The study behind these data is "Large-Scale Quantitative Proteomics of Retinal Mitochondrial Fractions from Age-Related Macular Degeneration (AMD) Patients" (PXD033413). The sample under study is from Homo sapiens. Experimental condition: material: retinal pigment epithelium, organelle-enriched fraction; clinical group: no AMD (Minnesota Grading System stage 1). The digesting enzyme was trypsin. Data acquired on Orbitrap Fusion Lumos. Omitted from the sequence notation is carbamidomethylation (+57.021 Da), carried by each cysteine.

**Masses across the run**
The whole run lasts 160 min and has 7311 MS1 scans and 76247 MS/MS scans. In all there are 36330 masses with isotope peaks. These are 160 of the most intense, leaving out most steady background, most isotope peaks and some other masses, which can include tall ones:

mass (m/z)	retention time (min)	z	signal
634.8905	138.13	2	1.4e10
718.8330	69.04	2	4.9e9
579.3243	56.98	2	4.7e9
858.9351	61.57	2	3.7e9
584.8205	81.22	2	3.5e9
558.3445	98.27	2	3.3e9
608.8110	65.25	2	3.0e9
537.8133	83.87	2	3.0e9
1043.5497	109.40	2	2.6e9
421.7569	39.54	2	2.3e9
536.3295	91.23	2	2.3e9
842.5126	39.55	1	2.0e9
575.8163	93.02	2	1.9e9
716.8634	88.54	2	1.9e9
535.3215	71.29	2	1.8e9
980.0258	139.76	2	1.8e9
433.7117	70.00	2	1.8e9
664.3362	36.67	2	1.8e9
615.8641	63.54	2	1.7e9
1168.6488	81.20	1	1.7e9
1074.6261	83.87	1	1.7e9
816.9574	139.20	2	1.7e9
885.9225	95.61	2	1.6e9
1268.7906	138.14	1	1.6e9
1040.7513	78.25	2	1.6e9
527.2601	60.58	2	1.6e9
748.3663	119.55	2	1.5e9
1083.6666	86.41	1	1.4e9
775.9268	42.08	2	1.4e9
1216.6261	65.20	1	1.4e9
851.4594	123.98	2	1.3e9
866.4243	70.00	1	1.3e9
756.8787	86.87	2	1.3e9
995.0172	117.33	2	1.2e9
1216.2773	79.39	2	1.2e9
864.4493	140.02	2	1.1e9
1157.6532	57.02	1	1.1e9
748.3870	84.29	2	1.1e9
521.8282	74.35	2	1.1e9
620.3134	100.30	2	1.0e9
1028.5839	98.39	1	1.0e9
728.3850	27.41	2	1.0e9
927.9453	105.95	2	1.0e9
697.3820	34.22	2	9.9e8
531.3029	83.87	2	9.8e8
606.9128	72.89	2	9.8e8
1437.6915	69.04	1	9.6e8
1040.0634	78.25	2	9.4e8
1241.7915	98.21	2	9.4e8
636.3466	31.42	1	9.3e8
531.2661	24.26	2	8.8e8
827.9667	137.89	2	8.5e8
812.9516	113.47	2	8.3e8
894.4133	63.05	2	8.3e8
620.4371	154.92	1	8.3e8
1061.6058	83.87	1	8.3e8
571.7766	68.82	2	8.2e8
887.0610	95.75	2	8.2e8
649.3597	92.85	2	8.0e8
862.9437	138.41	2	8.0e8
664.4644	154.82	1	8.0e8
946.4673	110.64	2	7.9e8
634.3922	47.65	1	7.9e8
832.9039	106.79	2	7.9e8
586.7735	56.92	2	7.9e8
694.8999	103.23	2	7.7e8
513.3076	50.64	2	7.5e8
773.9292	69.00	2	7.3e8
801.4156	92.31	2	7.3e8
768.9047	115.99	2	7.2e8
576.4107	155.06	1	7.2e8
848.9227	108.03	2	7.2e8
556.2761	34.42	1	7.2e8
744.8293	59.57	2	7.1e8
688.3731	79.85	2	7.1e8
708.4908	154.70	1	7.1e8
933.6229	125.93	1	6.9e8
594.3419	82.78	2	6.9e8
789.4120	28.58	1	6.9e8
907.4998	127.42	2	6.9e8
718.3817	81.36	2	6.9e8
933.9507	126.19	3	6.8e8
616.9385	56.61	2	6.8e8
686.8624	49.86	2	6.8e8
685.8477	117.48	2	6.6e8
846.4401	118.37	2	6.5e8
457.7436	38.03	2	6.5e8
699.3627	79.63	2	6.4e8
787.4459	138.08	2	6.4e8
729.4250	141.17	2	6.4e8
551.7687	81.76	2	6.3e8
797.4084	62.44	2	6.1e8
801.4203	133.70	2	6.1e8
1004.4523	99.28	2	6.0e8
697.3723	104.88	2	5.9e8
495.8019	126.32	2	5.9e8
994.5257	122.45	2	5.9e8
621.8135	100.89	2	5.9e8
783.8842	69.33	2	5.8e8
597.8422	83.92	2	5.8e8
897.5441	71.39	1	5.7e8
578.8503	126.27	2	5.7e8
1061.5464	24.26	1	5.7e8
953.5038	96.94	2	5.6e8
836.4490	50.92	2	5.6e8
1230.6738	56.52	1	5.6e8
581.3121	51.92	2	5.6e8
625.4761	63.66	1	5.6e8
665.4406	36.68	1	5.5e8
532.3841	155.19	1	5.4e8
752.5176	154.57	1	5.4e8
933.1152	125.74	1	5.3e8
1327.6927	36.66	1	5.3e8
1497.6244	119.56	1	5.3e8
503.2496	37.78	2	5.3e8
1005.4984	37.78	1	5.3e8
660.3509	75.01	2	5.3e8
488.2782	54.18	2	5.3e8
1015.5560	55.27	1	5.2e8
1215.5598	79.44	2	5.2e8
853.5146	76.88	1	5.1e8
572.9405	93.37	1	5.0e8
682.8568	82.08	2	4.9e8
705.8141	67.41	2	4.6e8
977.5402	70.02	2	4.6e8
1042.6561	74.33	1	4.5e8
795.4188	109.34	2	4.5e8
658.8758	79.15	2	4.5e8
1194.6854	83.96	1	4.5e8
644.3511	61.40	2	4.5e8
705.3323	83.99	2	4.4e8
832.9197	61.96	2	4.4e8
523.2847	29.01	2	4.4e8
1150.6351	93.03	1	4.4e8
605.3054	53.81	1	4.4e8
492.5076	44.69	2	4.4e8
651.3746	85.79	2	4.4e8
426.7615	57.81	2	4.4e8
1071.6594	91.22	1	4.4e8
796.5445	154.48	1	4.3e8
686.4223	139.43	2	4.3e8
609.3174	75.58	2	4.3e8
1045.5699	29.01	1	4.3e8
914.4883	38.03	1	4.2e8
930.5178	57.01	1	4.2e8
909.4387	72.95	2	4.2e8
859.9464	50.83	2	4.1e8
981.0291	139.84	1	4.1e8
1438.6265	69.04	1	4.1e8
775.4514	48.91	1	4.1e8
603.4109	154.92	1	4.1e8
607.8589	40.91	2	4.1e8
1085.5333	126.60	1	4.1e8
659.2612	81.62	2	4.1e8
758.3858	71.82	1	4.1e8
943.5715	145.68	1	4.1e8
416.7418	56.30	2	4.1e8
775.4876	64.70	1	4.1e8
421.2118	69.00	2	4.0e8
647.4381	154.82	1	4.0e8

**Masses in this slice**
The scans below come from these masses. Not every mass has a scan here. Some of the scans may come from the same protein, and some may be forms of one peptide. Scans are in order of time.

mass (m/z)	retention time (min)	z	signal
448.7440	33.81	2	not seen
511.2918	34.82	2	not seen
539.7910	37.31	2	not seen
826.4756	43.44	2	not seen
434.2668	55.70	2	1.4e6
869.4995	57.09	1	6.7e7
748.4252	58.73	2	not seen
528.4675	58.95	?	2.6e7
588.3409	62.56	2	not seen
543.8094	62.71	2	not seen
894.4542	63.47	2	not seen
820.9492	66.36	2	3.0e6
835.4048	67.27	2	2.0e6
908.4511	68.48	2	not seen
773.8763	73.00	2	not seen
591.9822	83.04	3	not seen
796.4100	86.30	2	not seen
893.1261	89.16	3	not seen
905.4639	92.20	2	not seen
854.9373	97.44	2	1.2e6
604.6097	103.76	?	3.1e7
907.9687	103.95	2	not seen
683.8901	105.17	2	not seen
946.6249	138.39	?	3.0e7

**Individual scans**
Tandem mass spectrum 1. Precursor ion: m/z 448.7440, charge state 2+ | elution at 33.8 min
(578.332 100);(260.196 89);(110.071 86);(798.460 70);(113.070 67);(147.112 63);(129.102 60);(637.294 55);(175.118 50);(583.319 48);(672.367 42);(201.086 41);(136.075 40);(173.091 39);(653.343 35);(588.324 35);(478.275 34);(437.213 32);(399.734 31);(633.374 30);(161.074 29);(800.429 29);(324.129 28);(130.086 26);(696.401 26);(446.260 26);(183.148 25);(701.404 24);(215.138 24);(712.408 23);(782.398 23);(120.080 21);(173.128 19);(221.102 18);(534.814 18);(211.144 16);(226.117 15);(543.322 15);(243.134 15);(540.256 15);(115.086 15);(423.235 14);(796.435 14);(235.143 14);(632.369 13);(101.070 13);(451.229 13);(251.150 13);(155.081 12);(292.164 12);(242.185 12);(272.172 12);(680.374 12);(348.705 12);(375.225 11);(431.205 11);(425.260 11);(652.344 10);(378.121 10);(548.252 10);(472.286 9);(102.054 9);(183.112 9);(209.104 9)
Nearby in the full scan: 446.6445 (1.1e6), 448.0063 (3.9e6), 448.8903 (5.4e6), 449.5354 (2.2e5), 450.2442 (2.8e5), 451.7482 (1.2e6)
Potential peptides:
#1 AELHADLK (confident, 99%)
From: Alpha-2-macroglobulin receptor-associated protein (LRPAP1, P30533)
Matched peaks:
* 102.054 = immonium E
* 110.071 = immonium H
* 129.102 = y1-H2O
* 130.086 = y1-NH3
* 147.112 = y1
* 173.091 = a2
* 201.086 = b2
* 226.117 = b4 2+
* 242.185 = y2-H2O
* 260.196 = y2
* 292.164 = y5 2+
* 324.129 = int. HAD
* 348.705 = y6 2+
* 375.225 = y3
* 423.235 = a4
* 437.213 = int. LHAD
* 446.260 = y4
* 451.229 = b4
* 583.319 = y5
* 637.294 = b6
* 696.401 = y6

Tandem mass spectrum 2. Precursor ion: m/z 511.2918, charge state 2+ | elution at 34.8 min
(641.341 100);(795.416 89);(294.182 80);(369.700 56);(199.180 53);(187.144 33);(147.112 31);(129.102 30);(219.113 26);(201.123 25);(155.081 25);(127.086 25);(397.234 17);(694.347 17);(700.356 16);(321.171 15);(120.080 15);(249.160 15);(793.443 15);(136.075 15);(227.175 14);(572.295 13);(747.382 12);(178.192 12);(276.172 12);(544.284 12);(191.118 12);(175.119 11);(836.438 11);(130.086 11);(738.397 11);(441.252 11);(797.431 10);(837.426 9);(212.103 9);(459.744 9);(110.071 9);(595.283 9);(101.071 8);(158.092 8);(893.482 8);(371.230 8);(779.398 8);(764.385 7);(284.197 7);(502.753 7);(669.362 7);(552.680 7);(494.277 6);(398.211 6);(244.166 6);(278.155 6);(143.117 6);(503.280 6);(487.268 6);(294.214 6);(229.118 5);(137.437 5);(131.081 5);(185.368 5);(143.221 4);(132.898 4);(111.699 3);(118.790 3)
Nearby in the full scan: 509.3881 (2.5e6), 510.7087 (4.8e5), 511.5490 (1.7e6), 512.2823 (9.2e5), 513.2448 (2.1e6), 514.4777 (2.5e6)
Potential peptides:
#1 LLGPPGGSAPR (confident, 99%)
From: Solute carrier family 2, facilitated glucose transporter member 8 (SLC2A8, Q9NY64)
Matched peaks:
* 158.092 = y1-NH3
* 175.119 = y1
* 199.180 = a2
* 212.103 = int. PGG
* 227.175 = b2
* 284.197 = b3
* 321.171 = y7 2+
* 369.700 = y8 2+
* 398.211 = y9 2+
* 487.268 = y5
* 544.284 = y6
* 641.341 = y7
* 738.397 = y8
* 795.416 = y9

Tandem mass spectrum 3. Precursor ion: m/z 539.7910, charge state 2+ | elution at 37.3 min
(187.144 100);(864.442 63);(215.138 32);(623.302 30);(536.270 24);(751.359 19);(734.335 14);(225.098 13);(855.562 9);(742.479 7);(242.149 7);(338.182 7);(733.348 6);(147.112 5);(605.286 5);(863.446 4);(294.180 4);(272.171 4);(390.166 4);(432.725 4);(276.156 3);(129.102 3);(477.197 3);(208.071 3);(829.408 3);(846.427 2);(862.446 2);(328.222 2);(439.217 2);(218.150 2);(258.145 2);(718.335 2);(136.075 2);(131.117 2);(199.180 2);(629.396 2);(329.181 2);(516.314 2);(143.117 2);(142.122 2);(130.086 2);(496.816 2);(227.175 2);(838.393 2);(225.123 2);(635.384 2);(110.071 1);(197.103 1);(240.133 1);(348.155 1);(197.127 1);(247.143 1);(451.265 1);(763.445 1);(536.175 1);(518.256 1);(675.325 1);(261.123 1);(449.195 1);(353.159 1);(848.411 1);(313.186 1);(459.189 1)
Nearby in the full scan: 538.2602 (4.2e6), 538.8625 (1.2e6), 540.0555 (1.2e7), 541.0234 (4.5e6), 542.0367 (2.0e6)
Potential peptides:
#1 TIIQSPYEK (confident, 99%)
From: Beta-1-syntrophin (SNTB1, Q13884)
Matched peaks:
* 129.102 = y1-H2O
* 130.086 = y1-NH3
* 136.075 = immonium Y
* 147.112 = y1
* 187.144 = a2
* 197.127 = b2-H2O
* 199.180 = int. II-CO
* 215.138 = b2
* 227.175 = int. II
* 242.149 = int. IQ
* 258.145 = y2-H2O
* 261.123 = int. PY
* 276.156 = y2
* 328.222 = b3
* 329.181 = int. IQS
* 348.155 = int. SPY
* 390.166 = int. PYE
* 432.725 = y7 2+
* 439.217 = y3
* 477.197 = int. SPYE
* 518.256 = y4-H2O
* 536.270 = y4
* 605.286 = y5-H2O
* 623.302 = y5
* 733.348 = y6-H2O
* 734.335 = y6-NH3
* 751.359 = y6
* 846.427 = y7-H2O
* 864.442 = y7
Probable co-eluting peptide: SHLIIAQVAK, 2+, precursor 540.33. Ions: y2 218.150, b2 225.098, b3 338.182, b4 451.265, y5 516.314, y6 629.396, b6 635.384, y7 742.479, b7 763.445, y8 855.562

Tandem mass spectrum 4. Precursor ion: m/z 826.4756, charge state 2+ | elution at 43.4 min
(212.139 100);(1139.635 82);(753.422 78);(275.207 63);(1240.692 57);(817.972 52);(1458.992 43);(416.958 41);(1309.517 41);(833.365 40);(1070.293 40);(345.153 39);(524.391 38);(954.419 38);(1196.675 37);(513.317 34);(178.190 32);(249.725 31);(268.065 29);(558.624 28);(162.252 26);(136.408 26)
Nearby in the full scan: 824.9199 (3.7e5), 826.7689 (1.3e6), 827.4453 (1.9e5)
Potential peptides:
#1 RNSDLLLLVDTHKK (probable, 90%)
From: Protein GOLM2 (GOLM2, Q6P4E1)
Matched peaks:
* 275.207 = y2
* 513.317 = y4
* 753.422 = b13 2+
* 817.972 = parent-NH3 2+
* 1139.635 = b10
* 1240.692 = b11

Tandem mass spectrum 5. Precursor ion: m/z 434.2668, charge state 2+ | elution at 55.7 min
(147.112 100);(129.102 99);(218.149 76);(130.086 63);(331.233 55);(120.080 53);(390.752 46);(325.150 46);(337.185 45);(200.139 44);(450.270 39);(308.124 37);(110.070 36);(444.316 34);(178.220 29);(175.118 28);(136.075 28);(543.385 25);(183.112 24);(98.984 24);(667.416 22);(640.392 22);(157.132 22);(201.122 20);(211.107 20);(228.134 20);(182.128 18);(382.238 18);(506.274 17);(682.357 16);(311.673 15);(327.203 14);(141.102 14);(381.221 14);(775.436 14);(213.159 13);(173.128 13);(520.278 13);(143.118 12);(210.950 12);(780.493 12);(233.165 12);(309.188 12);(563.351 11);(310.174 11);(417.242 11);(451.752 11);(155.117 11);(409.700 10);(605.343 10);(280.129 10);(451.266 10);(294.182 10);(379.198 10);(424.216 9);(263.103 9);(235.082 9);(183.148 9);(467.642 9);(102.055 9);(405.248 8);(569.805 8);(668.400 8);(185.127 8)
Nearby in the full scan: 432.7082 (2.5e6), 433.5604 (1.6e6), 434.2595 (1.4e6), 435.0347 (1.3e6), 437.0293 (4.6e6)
Potential peptides:
#1 NLN(-17.03)VILAK (likely, 70%)
From: Alpha-2-macroglobulin receptor-associated protein (LRPAP1, P30533), if the peptide is right
Matched peaks:
* 129.102 = y1-H2O
* 130.086 = y1-NH3
* 147.112 = y1
* 200.139 = a2
* 201.122 = y2-NH3
* 211.107 = b2-NH3
* 218.149 = y2
* 228.134 = b2
* 308.124 = b3-NH3
* 310.174 = int. LN(-17.03)V
* 325.150 = b3
* 331.233 = y3
* 424.216 = b4
* 444.316 = y4
* 520.278 = b5-NH3
* 543.385 = y5

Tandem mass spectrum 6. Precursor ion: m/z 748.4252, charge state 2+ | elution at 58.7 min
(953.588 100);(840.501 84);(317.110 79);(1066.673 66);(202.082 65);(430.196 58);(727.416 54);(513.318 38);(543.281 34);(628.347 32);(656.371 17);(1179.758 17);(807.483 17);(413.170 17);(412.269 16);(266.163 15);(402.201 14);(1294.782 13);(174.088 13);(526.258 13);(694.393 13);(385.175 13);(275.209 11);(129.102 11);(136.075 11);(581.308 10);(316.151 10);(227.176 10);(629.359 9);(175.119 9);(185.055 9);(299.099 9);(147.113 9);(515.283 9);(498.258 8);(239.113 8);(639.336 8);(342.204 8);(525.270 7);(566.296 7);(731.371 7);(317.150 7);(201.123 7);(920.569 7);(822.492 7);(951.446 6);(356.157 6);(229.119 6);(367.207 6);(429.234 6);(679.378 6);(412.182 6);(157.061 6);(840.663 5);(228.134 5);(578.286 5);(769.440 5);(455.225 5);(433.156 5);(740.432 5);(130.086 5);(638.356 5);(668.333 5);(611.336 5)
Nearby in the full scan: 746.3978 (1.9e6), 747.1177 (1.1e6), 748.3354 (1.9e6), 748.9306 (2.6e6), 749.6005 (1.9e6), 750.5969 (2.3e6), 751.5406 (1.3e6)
Potential peptides:
#1 NSDLLLLVDTHKK (confident, 99%)
From: Protein GOLM2 (GOLM2, Q6P4E1)
Matched peaks:
* 129.102 = y1-H2O
* 130.086 = y1-NH3
* 147.113 = y1
* 174.088 = a2
* 185.055 = b2-NH3
* 201.123 = int. DL-CO
* 202.082 = b2
* 227.176 = int. LL
* 229.119 = int. DL
* 266.163 = int. HK
* 275.209 = y2
* 299.099 = b3-H2O
* 316.151 = int. SDL
* 317.110 = b3
* 342.204 = int. DLL
* 402.201 = a4
* 412.182 = b4-H2O
* 412.269 = y3
* 413.170 = b4-NH3
* 429.234 = int. SDLL
* 430.196 = b4
* 513.318 = y4
* 515.283 = a5
* 525.270 = b5-H2O
* 526.258 = b5-NH3
* 543.281 = b5
* 611.336 = b11 2+
* 628.347 = y5
* 638.356 = b6-H2O
* 639.336 = b6-NH3
* 656.371 = b6
* 727.416 = y6
* 769.440 = b7
* 822.492 = y7-H2O
* 840.501 = y7
* 953.588 = y8
* 1066.673 = y9
* 1179.758 = y10
* 1294.782 = y11

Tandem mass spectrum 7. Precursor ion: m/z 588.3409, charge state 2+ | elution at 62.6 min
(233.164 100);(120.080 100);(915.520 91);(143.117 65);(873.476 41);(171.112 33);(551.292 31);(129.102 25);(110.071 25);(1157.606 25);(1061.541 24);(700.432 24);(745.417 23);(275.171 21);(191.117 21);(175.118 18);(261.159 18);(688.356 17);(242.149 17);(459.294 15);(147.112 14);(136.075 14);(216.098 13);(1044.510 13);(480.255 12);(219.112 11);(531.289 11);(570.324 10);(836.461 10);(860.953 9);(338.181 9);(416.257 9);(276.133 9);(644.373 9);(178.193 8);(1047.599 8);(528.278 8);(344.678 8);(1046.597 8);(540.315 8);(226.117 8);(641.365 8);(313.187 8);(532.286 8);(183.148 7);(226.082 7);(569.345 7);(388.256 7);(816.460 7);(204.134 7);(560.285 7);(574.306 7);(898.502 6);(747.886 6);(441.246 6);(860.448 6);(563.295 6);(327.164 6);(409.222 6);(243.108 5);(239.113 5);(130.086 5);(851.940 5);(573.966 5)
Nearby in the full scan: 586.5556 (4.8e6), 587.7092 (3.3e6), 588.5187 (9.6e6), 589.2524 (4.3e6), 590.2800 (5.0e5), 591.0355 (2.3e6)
Potential peptides:
#1 FISQLQALQK (confident, 99%)
From: S-adenosyl-L-methionine-dependent tRNA 4-demethylwyosine synthase TYW1B (TYW1B, Q6NUM6) (or a close relative)
Matched peaks:
* 120.080 = immonium F
* 129.102 = y1-H2O
* 130.086 = y1-NH3
* 147.112 = y1
* 233.164 = a2
* 261.159 = b2
* 275.171 = y2
* 313.187 = int. LQA
* 388.256 = y3
* 441.246 = int. QLQA
* 459.294 = y4
* 570.324 = y5-NH3
* 700.432 = y6
* 898.502 = y8-NH3
* 915.520 = y8
Probable co-eluting peptide: AVAFQNPQTHVIENLHAAAYR, 4+, precursor 588.30. Ions: b2 171.112, y1 175.118, b3 242.149, y2 338.181, y4 480.255, y5 551.292, y10 1157.606

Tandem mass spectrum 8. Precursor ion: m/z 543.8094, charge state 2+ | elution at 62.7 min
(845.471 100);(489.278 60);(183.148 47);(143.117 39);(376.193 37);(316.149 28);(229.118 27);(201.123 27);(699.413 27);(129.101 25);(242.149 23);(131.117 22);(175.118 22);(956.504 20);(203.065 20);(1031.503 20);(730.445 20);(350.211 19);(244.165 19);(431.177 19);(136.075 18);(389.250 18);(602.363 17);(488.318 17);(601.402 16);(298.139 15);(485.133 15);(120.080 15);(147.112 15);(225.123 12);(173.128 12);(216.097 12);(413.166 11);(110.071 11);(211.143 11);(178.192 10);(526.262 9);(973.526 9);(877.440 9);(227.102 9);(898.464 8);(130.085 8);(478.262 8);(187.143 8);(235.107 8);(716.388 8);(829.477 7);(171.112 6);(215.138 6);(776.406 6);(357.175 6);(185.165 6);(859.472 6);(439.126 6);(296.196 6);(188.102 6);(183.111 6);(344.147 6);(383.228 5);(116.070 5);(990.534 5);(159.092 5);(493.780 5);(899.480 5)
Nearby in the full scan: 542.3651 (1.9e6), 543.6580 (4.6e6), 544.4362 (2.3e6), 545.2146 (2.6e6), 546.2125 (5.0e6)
Potential peptides:
#1 LQDELVTLR (confident, 99%)
From: Microtubule-actin cross-linking factor 1, isoforms 1/2/3/4/5 (MACF1, Q9UPN3)
Matched peaks:
* 175.118 = y1
* 225.123 = b2-NH3
* 242.149 = b2
* 357.175 = b3
* 389.250 = y3
* 478.262 = y8-H2O 2+
* 488.318 = y4
* 601.402 = y5
* 730.445 = y6
* 845.471 = y7
* 956.504 = y8-NH3
* 973.526 = y8

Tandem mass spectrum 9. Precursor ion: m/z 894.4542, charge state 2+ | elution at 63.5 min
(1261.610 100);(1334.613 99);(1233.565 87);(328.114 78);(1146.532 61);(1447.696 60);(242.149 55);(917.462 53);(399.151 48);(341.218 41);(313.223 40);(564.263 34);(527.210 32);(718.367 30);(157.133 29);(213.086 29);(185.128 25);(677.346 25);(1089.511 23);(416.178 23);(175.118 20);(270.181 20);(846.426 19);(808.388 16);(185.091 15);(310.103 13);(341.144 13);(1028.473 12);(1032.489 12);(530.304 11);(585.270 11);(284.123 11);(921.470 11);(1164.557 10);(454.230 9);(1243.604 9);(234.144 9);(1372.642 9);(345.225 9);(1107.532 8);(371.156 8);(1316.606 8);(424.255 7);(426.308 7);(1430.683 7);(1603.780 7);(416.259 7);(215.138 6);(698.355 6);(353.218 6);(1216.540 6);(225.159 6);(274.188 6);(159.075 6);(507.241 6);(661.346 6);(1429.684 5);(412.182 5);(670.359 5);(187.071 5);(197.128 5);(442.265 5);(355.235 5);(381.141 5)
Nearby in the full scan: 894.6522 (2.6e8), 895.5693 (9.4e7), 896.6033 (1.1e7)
Potential peptides:
#1 AIGVLTSGGDAQGMNAAVR (confident, 99%)
From: ATP-dependent 6-phosphofructokinase, liver type (PFKL, P17858) (or a close relative)
Matched peaks:
* 157.133 = a2
* 159.075 = int. DA-CO
* 175.118 = y1
* 185.128 = b2
* 187.071 = int. DA
* 197.128 = int. LT-H2O
* 215.138 = int. LT
* 242.149 = b3
* 270.181 = int. IGV
* 274.188 = y2
* 313.223 = a4
* 341.218 = b4
* 345.225 = y3
* 416.259 = y4
* 530.304 = y5
* 661.346 = y6
* 718.367 = y7
* 846.426 = y8
* 917.462 = y9
* 1032.489 = y10
* 1089.511 = y11
* 1146.532 = y12
* 1216.540 = y13-NH3
* 1233.565 = y13
* 1316.606 = y14-H2O
* 1334.613 = y14
* 1372.642 = b15
* 1429.684 = y15-H2O
* 1430.683 = y15-H2O isotope
* 1447.696 = y15
* 1603.780 = y17

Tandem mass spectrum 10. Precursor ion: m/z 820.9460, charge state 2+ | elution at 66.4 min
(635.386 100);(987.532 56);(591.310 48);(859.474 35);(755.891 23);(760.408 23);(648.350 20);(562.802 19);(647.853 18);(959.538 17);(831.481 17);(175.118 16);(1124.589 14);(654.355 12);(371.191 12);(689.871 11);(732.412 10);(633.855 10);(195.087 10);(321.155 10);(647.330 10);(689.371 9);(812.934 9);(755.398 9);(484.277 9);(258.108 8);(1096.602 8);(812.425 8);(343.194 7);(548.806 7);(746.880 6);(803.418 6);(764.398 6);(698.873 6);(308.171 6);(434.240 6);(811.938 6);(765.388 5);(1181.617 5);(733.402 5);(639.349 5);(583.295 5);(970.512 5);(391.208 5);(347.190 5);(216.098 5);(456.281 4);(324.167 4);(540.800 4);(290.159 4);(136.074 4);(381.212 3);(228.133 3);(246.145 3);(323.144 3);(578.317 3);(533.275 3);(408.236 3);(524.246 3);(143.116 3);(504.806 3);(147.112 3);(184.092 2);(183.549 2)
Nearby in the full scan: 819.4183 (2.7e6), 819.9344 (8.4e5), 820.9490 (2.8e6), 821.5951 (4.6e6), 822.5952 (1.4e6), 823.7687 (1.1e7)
Potential peptides:
#1 RAAAYNLVQHGITNL (confident, 99%)
From: ATP-dependent 6-phosphofructokinase, liver type (PFKL, P17858)
Matched peaks:
* 136.074 = immonium Y
* 195.087 = int. HG
* 216.098 = int. TN
* 228.133 = y2-H2O
* 246.145 = y2
* 308.171 = int. HGI
* 323.144 = int. QHG
* 347.190 = y3
* 533.275 = b5
* 562.802 = b10 2+
* 591.310 = b11 2+
* 639.349 = b12-NH3 2+
* 647.330 = b6
* 647.853 = b12 2+
* 648.350 = b12 2+ isotope
* 654.355 = y6
* 689.371 = b13-H2O 2+
* 689.871 = b13-NH3 2+
* 698.873 = y13-NH3 2+
* 732.412 = a7
* 746.880 = b14-NH3 2+
* 755.398 = b14 2+
* 760.408 = b7
* 764.398 = y7-H2O
* 765.388 = y7-NH3
* 811.938 = parent-H2O 2+
* 812.425 = parent-NH3 2+
* 831.481 = a8
* 859.474 = b8
* 959.538 = a9
* 970.512 = b9-NH3
* 987.532 = b9
* 1096.602 = a10
* 1124.589 = b10
* 1181.617 = b11

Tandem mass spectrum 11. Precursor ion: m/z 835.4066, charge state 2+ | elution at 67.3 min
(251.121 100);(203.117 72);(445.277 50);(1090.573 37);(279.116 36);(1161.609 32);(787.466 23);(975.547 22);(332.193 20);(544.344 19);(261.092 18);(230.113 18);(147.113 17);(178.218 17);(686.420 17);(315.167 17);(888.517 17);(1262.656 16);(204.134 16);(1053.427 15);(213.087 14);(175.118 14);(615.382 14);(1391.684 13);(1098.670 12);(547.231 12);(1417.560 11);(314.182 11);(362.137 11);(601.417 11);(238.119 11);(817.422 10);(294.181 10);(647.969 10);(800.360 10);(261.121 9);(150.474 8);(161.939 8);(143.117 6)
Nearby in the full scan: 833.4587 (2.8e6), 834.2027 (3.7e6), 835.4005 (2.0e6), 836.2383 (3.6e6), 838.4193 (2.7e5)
Potential peptides:
#1 FMETADSTTAAVLQGK (confident, 99%)
From: Microtubule-actin cross-linking factor 1, isoforms 1/2/3/4/5 (MACF1, Q9UPN3)
Matched peaks:
* 147.113 = y1
* 204.134 = y2
* 251.121 = a2
* 261.092 = int. ME
* 279.116 = b2
* 314.182 = y3-H2O
* 315.167 = y3-NH3
* 332.193 = y3
* 362.137 = int. MET
* 445.277 = y4
* 544.344 = y5
* 615.382 = y6
* 686.420 = y7
* 787.466 = y8
* 888.517 = y9
* 975.547 = y10
* 1090.573 = y11
* 1161.609 = y12
* 1262.656 = y13

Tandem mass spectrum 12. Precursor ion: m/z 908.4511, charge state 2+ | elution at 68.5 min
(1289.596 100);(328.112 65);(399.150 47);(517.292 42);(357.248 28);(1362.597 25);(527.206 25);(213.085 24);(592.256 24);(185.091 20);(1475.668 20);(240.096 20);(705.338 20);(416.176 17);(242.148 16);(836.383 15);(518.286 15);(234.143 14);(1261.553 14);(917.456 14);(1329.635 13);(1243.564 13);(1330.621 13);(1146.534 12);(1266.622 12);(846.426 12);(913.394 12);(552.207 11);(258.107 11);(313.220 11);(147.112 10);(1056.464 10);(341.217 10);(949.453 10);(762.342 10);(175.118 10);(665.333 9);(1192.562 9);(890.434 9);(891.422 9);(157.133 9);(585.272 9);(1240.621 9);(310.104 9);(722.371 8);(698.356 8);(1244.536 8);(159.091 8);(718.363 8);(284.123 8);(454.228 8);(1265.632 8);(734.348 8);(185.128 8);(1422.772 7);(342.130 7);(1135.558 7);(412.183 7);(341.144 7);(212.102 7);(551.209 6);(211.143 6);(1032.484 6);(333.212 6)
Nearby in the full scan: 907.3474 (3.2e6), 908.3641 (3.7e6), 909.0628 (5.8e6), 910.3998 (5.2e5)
Compared with scan 9, the neutral mass is about 27.99 Da heavier. Shared peaks include scan 9's b3, b4, y1, y7, y8, y9, y10 and y12. Shifted by that mass: scan 9's y13 to 1261.553, y14 to 1362.597.
Potential peptides:
#1 AIGVLTS(+27.99)GGDAQGMNAAVR (probable, 90%)
From: ATP-dependent 6-phosphofructokinase, liver type (PFKL, P17858) (or a close relative)
Matched peaks:
* 157.133 = a2
* 175.118 = y1
* 185.128 = b2
* 242.148 = b3
* 313.220 = a4
* 341.217 = b4
* 718.363 = y7
* 846.426 = y8
* 917.456 = y9
* 1032.484 = y10
* 1146.534 = y12
* 1244.536 = y13-NH3
* 1261.553 = y13
* 1362.597 = y14

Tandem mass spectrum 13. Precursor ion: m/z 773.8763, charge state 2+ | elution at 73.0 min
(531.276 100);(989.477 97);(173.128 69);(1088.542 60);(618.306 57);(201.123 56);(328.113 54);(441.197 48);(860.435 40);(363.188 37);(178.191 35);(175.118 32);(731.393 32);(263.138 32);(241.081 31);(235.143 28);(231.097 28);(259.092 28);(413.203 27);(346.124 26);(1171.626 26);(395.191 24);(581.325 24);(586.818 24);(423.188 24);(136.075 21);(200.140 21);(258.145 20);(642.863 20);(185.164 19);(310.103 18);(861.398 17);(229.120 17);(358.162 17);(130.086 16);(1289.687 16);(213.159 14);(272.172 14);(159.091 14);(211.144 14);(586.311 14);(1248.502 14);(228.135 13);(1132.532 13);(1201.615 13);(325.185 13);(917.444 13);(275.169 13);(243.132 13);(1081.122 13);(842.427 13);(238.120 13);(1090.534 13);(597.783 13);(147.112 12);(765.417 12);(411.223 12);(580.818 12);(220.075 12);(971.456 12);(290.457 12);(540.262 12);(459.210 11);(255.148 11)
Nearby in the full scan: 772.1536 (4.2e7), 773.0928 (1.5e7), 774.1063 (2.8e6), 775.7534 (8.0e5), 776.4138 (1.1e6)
Potential peptides:
#1 EESLVEELSPASEK (confident, 99%)
From: Bcl-2-like protein 13 (BCL2L13, Q9BXK5)
Matched peaks:
* 130.086 = y1-NH3
* 147.112 = y1
* 173.128 = int. SL-CO
* 185.164 = int. LV-CO
* 201.123 = int. SL
* 213.159 = int. LV
* 229.120 = int. VE
* 231.097 = a2
* 241.081 = b2-H2O
* 243.132 = int. EL
* 258.145 = y2-H2O
* 259.092 = b2
* 328.113 = b3-H2O
* 346.124 = b3
* 358.162 = int. VEE
* 363.188 = y3
* 441.197 = b4-H2O
* 459.210 = b4
* 531.276 = y5
* 540.262 = b5-H2O
* 618.306 = y6
* 731.393 = y7
* 842.427 = y8-H2O
* 860.435 = y8
* 971.456 = y9-H2O
* 989.477 = y9
* 1088.542 = y10
* 1201.615 = y11

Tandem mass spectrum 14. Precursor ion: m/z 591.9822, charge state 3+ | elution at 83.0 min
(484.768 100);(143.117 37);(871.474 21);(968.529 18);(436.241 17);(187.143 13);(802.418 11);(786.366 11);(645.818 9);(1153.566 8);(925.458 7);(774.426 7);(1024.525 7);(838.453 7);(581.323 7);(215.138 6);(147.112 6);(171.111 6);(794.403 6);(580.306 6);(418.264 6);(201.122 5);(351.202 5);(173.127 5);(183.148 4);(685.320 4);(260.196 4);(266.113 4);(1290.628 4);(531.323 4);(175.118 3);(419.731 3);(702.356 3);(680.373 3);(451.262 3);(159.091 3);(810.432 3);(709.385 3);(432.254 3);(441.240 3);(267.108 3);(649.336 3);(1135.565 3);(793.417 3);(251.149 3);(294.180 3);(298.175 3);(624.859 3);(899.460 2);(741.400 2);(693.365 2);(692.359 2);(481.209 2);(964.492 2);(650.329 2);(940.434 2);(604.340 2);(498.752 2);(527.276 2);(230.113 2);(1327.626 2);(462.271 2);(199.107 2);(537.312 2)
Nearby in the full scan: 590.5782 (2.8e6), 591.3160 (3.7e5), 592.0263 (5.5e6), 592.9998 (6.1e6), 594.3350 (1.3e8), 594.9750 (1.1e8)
Potential peptides:
#1 GISLLHEVDTQYSALK (confident, 99%)
From: Cerebellar degeneration-related protein 2 (CDR2, Q01850)
Matched peaks:
* 143.117 = a2
* 147.112 = y1
* 171.111 = b2
* 201.122 = y4-NH3 2+
* 260.196 = y2
* 418.264 = y4
* 451.262 = int. SLLH
* 581.323 = y5
* 645.818 = y11 2+
* 692.359 = y6-NH3
* 702.356 = y12 2+
* 709.385 = y6
* 802.418 = y14 2+
* 810.432 = y7
* 925.458 = y8
* 1024.525 = y9
* 1135.565 = y10-H2O
* 1153.566 = y10
* 1290.628 = y11
Probable co-eluting peptide: TLPPGWVSLGR, 2+, precursor 591.83. Ions: y1 175.118, b2 215.138, y4 432.254, y5 531.323, y7 774.426, y8 871.474, y9 968.529

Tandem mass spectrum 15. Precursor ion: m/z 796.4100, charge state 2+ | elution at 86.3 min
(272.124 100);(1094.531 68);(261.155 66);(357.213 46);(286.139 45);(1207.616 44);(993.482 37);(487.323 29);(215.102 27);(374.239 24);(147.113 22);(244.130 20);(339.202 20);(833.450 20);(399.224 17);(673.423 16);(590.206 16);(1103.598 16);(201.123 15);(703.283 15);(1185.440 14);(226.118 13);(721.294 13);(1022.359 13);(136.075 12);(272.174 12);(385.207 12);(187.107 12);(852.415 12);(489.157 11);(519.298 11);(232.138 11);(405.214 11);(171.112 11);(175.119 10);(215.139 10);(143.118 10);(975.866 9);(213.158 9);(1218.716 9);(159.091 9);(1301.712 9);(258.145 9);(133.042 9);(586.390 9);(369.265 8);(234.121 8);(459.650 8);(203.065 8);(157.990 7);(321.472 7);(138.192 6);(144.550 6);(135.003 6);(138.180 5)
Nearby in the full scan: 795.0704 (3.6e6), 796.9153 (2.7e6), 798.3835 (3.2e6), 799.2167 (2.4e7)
Potential peptides:
#1 VDGLLTCCSVLINK (confident, 99%)
From: N(G),N(G)-dimethylarginine dimethylaminohydrolase 1 (DDAH1, O94760)
Matched peaks:
* 133.042 = immonium C(cam)
* 143.118 = int. GL-CO
* 147.113 = y1
* 171.112 = int. GL
* 187.107 = a2
* 213.158 = int. VL
* 215.102 = b2
* 215.139 = int. LT
* 244.130 = a3
* 261.155 = y2
* 272.124 = b3
* 286.139 = int. DGL
* 357.213 = y3-NH3
* 374.239 = y3
* 385.207 = b4
* 399.224 = int. DGLL
* 487.323 = y4
* 586.390 = y5
* 673.423 = y6
* 833.450 = y7
* 993.482 = y8
* 1094.531 = y9
* 1207.616 = y10

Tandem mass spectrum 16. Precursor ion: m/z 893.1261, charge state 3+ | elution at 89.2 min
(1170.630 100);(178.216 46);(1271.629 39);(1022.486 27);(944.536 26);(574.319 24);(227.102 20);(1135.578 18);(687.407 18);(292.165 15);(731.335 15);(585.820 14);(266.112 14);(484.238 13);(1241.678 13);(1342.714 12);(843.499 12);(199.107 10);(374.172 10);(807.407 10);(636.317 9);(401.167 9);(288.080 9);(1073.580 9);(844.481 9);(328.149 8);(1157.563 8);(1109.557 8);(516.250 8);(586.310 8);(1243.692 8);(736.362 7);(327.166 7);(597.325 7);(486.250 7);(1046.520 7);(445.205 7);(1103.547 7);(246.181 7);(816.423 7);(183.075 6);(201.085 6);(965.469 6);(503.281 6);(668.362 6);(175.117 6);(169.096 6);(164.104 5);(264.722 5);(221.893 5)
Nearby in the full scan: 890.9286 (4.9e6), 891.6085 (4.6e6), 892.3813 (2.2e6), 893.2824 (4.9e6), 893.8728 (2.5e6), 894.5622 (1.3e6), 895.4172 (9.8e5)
Potential peptides:
#1 YKPEFAASAGIEATAPETGVIAQEVK (confident, 99%)
From: Myelin regulatory factor (MYRF, Q9Y2G1)
Matched peaks:
* 169.096 = int. AP
* 183.075 = int. EA-H2O
* 199.107 = int. PE-CO
* 201.085 = int. EA
* 227.102 = int. PE
* 246.181 = y2
* 292.165 = b2
* 328.149 = int. PET
* 374.172 = int. PEF
* 445.205 = int. PEFA
* 484.238 = int. PETGV
* 486.250 = y4-NH3
* 503.281 = y4
* 574.319 = y5
* 585.820 = y11 2+
* 597.325 = int. PETGVI
* 687.407 = y6
* 736.362 = b6
* 807.407 = b7
* 843.499 = y8
* 944.536 = y9
* 965.469 = b9
* 1022.486 = b10
* 1073.580 = y10
* 1135.578 = b11
* 1170.630 = y11
* 1241.678 = y12
* 1342.714 = y13

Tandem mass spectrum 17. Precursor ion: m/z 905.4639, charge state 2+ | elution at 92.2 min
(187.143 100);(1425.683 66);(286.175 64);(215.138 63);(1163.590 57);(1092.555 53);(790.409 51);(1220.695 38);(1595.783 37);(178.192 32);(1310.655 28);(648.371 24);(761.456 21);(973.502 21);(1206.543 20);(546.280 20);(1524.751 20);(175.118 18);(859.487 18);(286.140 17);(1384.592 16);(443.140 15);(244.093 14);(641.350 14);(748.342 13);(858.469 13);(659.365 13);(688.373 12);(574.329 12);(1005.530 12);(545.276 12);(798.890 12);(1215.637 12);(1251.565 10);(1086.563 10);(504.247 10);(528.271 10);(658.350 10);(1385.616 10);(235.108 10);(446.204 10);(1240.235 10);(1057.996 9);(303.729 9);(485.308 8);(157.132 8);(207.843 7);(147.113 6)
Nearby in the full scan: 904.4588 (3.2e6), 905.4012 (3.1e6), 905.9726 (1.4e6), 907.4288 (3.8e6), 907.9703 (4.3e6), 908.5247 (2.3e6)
Potential peptides:
#1 TIAVDFASEDIYD(-18.01)KIK (likely, 65%)
From: Very-long-chain 3-oxoacyl-CoA reductase (HSD17B12, Q53GQ0), if the peptide is right
Matched peaks:
* 147.113 = y1
* 187.143 = a2
* 215.138 = b2
* 286.140 = int. AVD
* 286.175 = b3
* 485.308 = y4
* 648.371 = y5
* 761.456 = y6
* 858.469 = y7-H2O
* 1005.530 = y8
* 1092.555 = y9
* 1163.590 = y10
* 1310.655 = y11
* 1425.683 = y12
* 1524.751 = y13
* 1595.783 = y14

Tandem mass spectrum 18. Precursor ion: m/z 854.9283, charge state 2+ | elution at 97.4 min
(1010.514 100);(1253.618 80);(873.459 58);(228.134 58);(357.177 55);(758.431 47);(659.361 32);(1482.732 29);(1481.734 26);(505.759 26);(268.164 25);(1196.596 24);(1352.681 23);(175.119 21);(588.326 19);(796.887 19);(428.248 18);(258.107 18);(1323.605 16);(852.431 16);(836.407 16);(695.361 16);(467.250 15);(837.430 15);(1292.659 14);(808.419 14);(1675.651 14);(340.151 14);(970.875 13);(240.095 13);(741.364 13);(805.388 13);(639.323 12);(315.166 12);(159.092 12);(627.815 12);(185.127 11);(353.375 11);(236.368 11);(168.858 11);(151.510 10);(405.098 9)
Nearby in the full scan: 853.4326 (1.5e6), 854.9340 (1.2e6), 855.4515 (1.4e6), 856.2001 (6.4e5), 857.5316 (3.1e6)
Potential peptides:
#1 VQEVGWHDVAGWLGR (confident, 99%)
From: ATP-dependent 6-phosphofructokinase, liver type (PFKL, P17858)
Matched peaks:
* 159.092 = immonium W
* 175.119 = y1
* 228.134 = b2
* 258.107 = int. QE
* 340.151 = b3-NH3
* 357.177 = b3
* 505.759 = y9 2+
* 588.326 = y5
* 659.361 = y6
* 741.364 = y13 2+
* 758.431 = y7
* 796.887 = y14-NH3 2+
* 805.388 = y14 2+
* 836.407 = b7
* 873.459 = y8
* 1010.514 = y9
* 1196.596 = y10
* 1253.618 = y11
* 1352.681 = y12
* 1481.734 = y13
* 1482.732 = y13 isotope

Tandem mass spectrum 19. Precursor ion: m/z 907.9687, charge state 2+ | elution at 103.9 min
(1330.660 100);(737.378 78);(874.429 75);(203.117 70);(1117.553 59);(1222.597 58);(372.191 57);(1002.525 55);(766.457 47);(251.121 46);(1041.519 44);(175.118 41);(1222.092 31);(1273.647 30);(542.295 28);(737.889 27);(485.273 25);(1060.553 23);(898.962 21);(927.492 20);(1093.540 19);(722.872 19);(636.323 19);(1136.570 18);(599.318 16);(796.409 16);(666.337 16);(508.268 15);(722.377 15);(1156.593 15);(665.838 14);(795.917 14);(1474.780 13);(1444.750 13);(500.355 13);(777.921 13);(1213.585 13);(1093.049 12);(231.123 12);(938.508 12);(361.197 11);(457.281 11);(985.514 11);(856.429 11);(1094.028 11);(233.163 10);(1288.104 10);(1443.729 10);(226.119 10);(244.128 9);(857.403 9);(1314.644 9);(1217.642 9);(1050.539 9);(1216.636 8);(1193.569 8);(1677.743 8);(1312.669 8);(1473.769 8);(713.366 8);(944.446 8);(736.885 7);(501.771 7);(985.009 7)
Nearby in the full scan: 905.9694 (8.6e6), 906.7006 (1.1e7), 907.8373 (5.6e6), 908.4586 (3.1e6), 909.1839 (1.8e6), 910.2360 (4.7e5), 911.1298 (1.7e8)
Potential peptides:
#1 (-17.03)-QIFLGGVDKHTQFWR (confident, 99%)
From: ADP/ATP translocase 3 (SLC25A6, P12236)
Matched peaks:
* 175.118 = y1
* 244.128 = int. DK
* 361.197 = y2
* 372.191 = b3
* 457.281 = a4
* 485.273 = b4
* 501.771 = y7 2+
* 508.268 = y3
* 542.295 = b5
* 599.318 = b6
* 636.323 = y4
* 665.838 = y11 2+
* 666.337 = y11 2+ isotope
* 713.366 = y12-H2O 2+
* 722.377 = y12 2+
* 722.872 = y12 2+ isotope
* 737.378 = y5
* 795.917 = y13 2+
* 856.429 = y6-H2O
* 857.403 = y6-NH3
* 874.429 = y6
* 898.962 = parent-H2O 2+
* 1002.525 = y7
* 1060.553 = b10-H2O
* 1117.553 = y8
* 1216.636 = y9
* 1217.642 = y9 isotope
* 1273.647 = y10
* 1312.669 = y11-H2O
* 1330.660 = y11
* 1443.729 = y12

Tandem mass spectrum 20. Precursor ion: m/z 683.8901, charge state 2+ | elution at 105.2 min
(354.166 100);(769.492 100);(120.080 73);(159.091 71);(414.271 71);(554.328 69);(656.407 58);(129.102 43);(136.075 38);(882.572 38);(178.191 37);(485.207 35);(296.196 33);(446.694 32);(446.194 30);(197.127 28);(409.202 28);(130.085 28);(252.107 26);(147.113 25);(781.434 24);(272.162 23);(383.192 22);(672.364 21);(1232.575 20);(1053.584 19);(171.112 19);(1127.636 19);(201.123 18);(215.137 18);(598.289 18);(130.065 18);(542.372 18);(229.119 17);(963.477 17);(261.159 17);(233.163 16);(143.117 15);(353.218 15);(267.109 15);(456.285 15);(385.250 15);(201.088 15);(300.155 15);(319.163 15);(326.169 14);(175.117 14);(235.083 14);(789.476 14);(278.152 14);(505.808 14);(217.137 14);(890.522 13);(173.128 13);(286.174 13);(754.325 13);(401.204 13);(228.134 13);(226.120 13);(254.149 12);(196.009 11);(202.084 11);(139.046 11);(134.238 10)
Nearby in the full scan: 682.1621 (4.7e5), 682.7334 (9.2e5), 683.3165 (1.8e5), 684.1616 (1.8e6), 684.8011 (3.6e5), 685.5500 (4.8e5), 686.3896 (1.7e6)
Potential peptides:
#1 (-17.03)-QLEMILNKPGLK (confident, 99%)
From: Aldo-keto reductase family 1 member C1 (AKR1C1, Q04828) (or a close relative)
Matched peaks:
* 129.102 = y1-H2O
* 130.085 = y1-NH3
* 147.113 = y1
* 197.127 = a2
* 326.169 = a3
* 354.166 = b3
* 385.250 = y7 2+
* 414.271 = y4
* 485.207 = b4
* 542.372 = y5
* 598.289 = b5
* 656.407 = y6
* 769.492 = y7
* 882.572 = y8

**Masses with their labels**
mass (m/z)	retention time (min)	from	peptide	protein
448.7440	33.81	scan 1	AELHADLK	LRPAP1
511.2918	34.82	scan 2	LLGPPGGSAPR	SLC2A8
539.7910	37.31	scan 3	TIIQSPYEK	SNTB1
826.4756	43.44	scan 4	RNSDLLLLVDTHKK	GOLM2
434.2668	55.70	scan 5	NLN(-17.03)VILAK (uncertain)	LRPAP1, if the peptide is right
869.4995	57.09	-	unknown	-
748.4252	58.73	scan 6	NSDLLLLVDTHKK	GOLM2
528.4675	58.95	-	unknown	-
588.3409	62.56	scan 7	FISQLQALQK	TYW1B (or a close relative)
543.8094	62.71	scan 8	LQDELVTLR	MACF1
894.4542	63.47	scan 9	AIGVLTSGGDAQGMNAAVR	PFKL (or a close relative)
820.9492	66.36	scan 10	RAAAYNLVQHGITNL	PFKL
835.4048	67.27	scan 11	FMETADSTTAAVLQGK	MACF1
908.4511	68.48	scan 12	AIGVLTS(+27.99)GGDAQGMNAAVR	PFKL (or a close relative)
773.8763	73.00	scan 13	EESLVEELSPASEK	BCL2L13
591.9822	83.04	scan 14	GISLLHEVDTQYSALK	CDR2
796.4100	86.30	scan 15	VDGLLTCCSVLINK	DDAH1
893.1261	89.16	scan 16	YKPEFAASAGIEATAPETGVIAQEVK	MYRF
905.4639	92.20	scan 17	TIAVDFASEDIYD(-18.01)KIK (uncertain)	HSD17B12, if the peptide is right
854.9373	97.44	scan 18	VQEVGWHDVAGWLGR	PFKL
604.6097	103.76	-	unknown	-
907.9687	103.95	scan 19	(-17.03)-QIFLGGVDKHTQFWR	SLC25A6
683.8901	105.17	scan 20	(-17.03)-QLEMILNKPGLK	AKR1C1 (or a close relative)
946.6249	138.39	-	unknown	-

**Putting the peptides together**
- Scans 4 and 6: 2 peptides of Protein GOLM2 (GOLM2, Q6P4E1). These scans cover residues 66-79 of its 436 residues.
- Scans 8 and 11: 2 peptides of Microtubule-actin cross-linking factor 1, isoforms 1/2/3/4/5 (MACF1, Q9UPN3). These scans cover residues 512-520 and 4179-4194 of its 7388 residues.
- Scans 9, 10, 12 and 18: 3 peptides of ATP-dependent 6-phosphofructokinase, liver type (PFKL, P17858). These scans cover residues 17-35, 99-113 and 447-461 of its 780 residues. 1 of the peptides could also come from a close relative.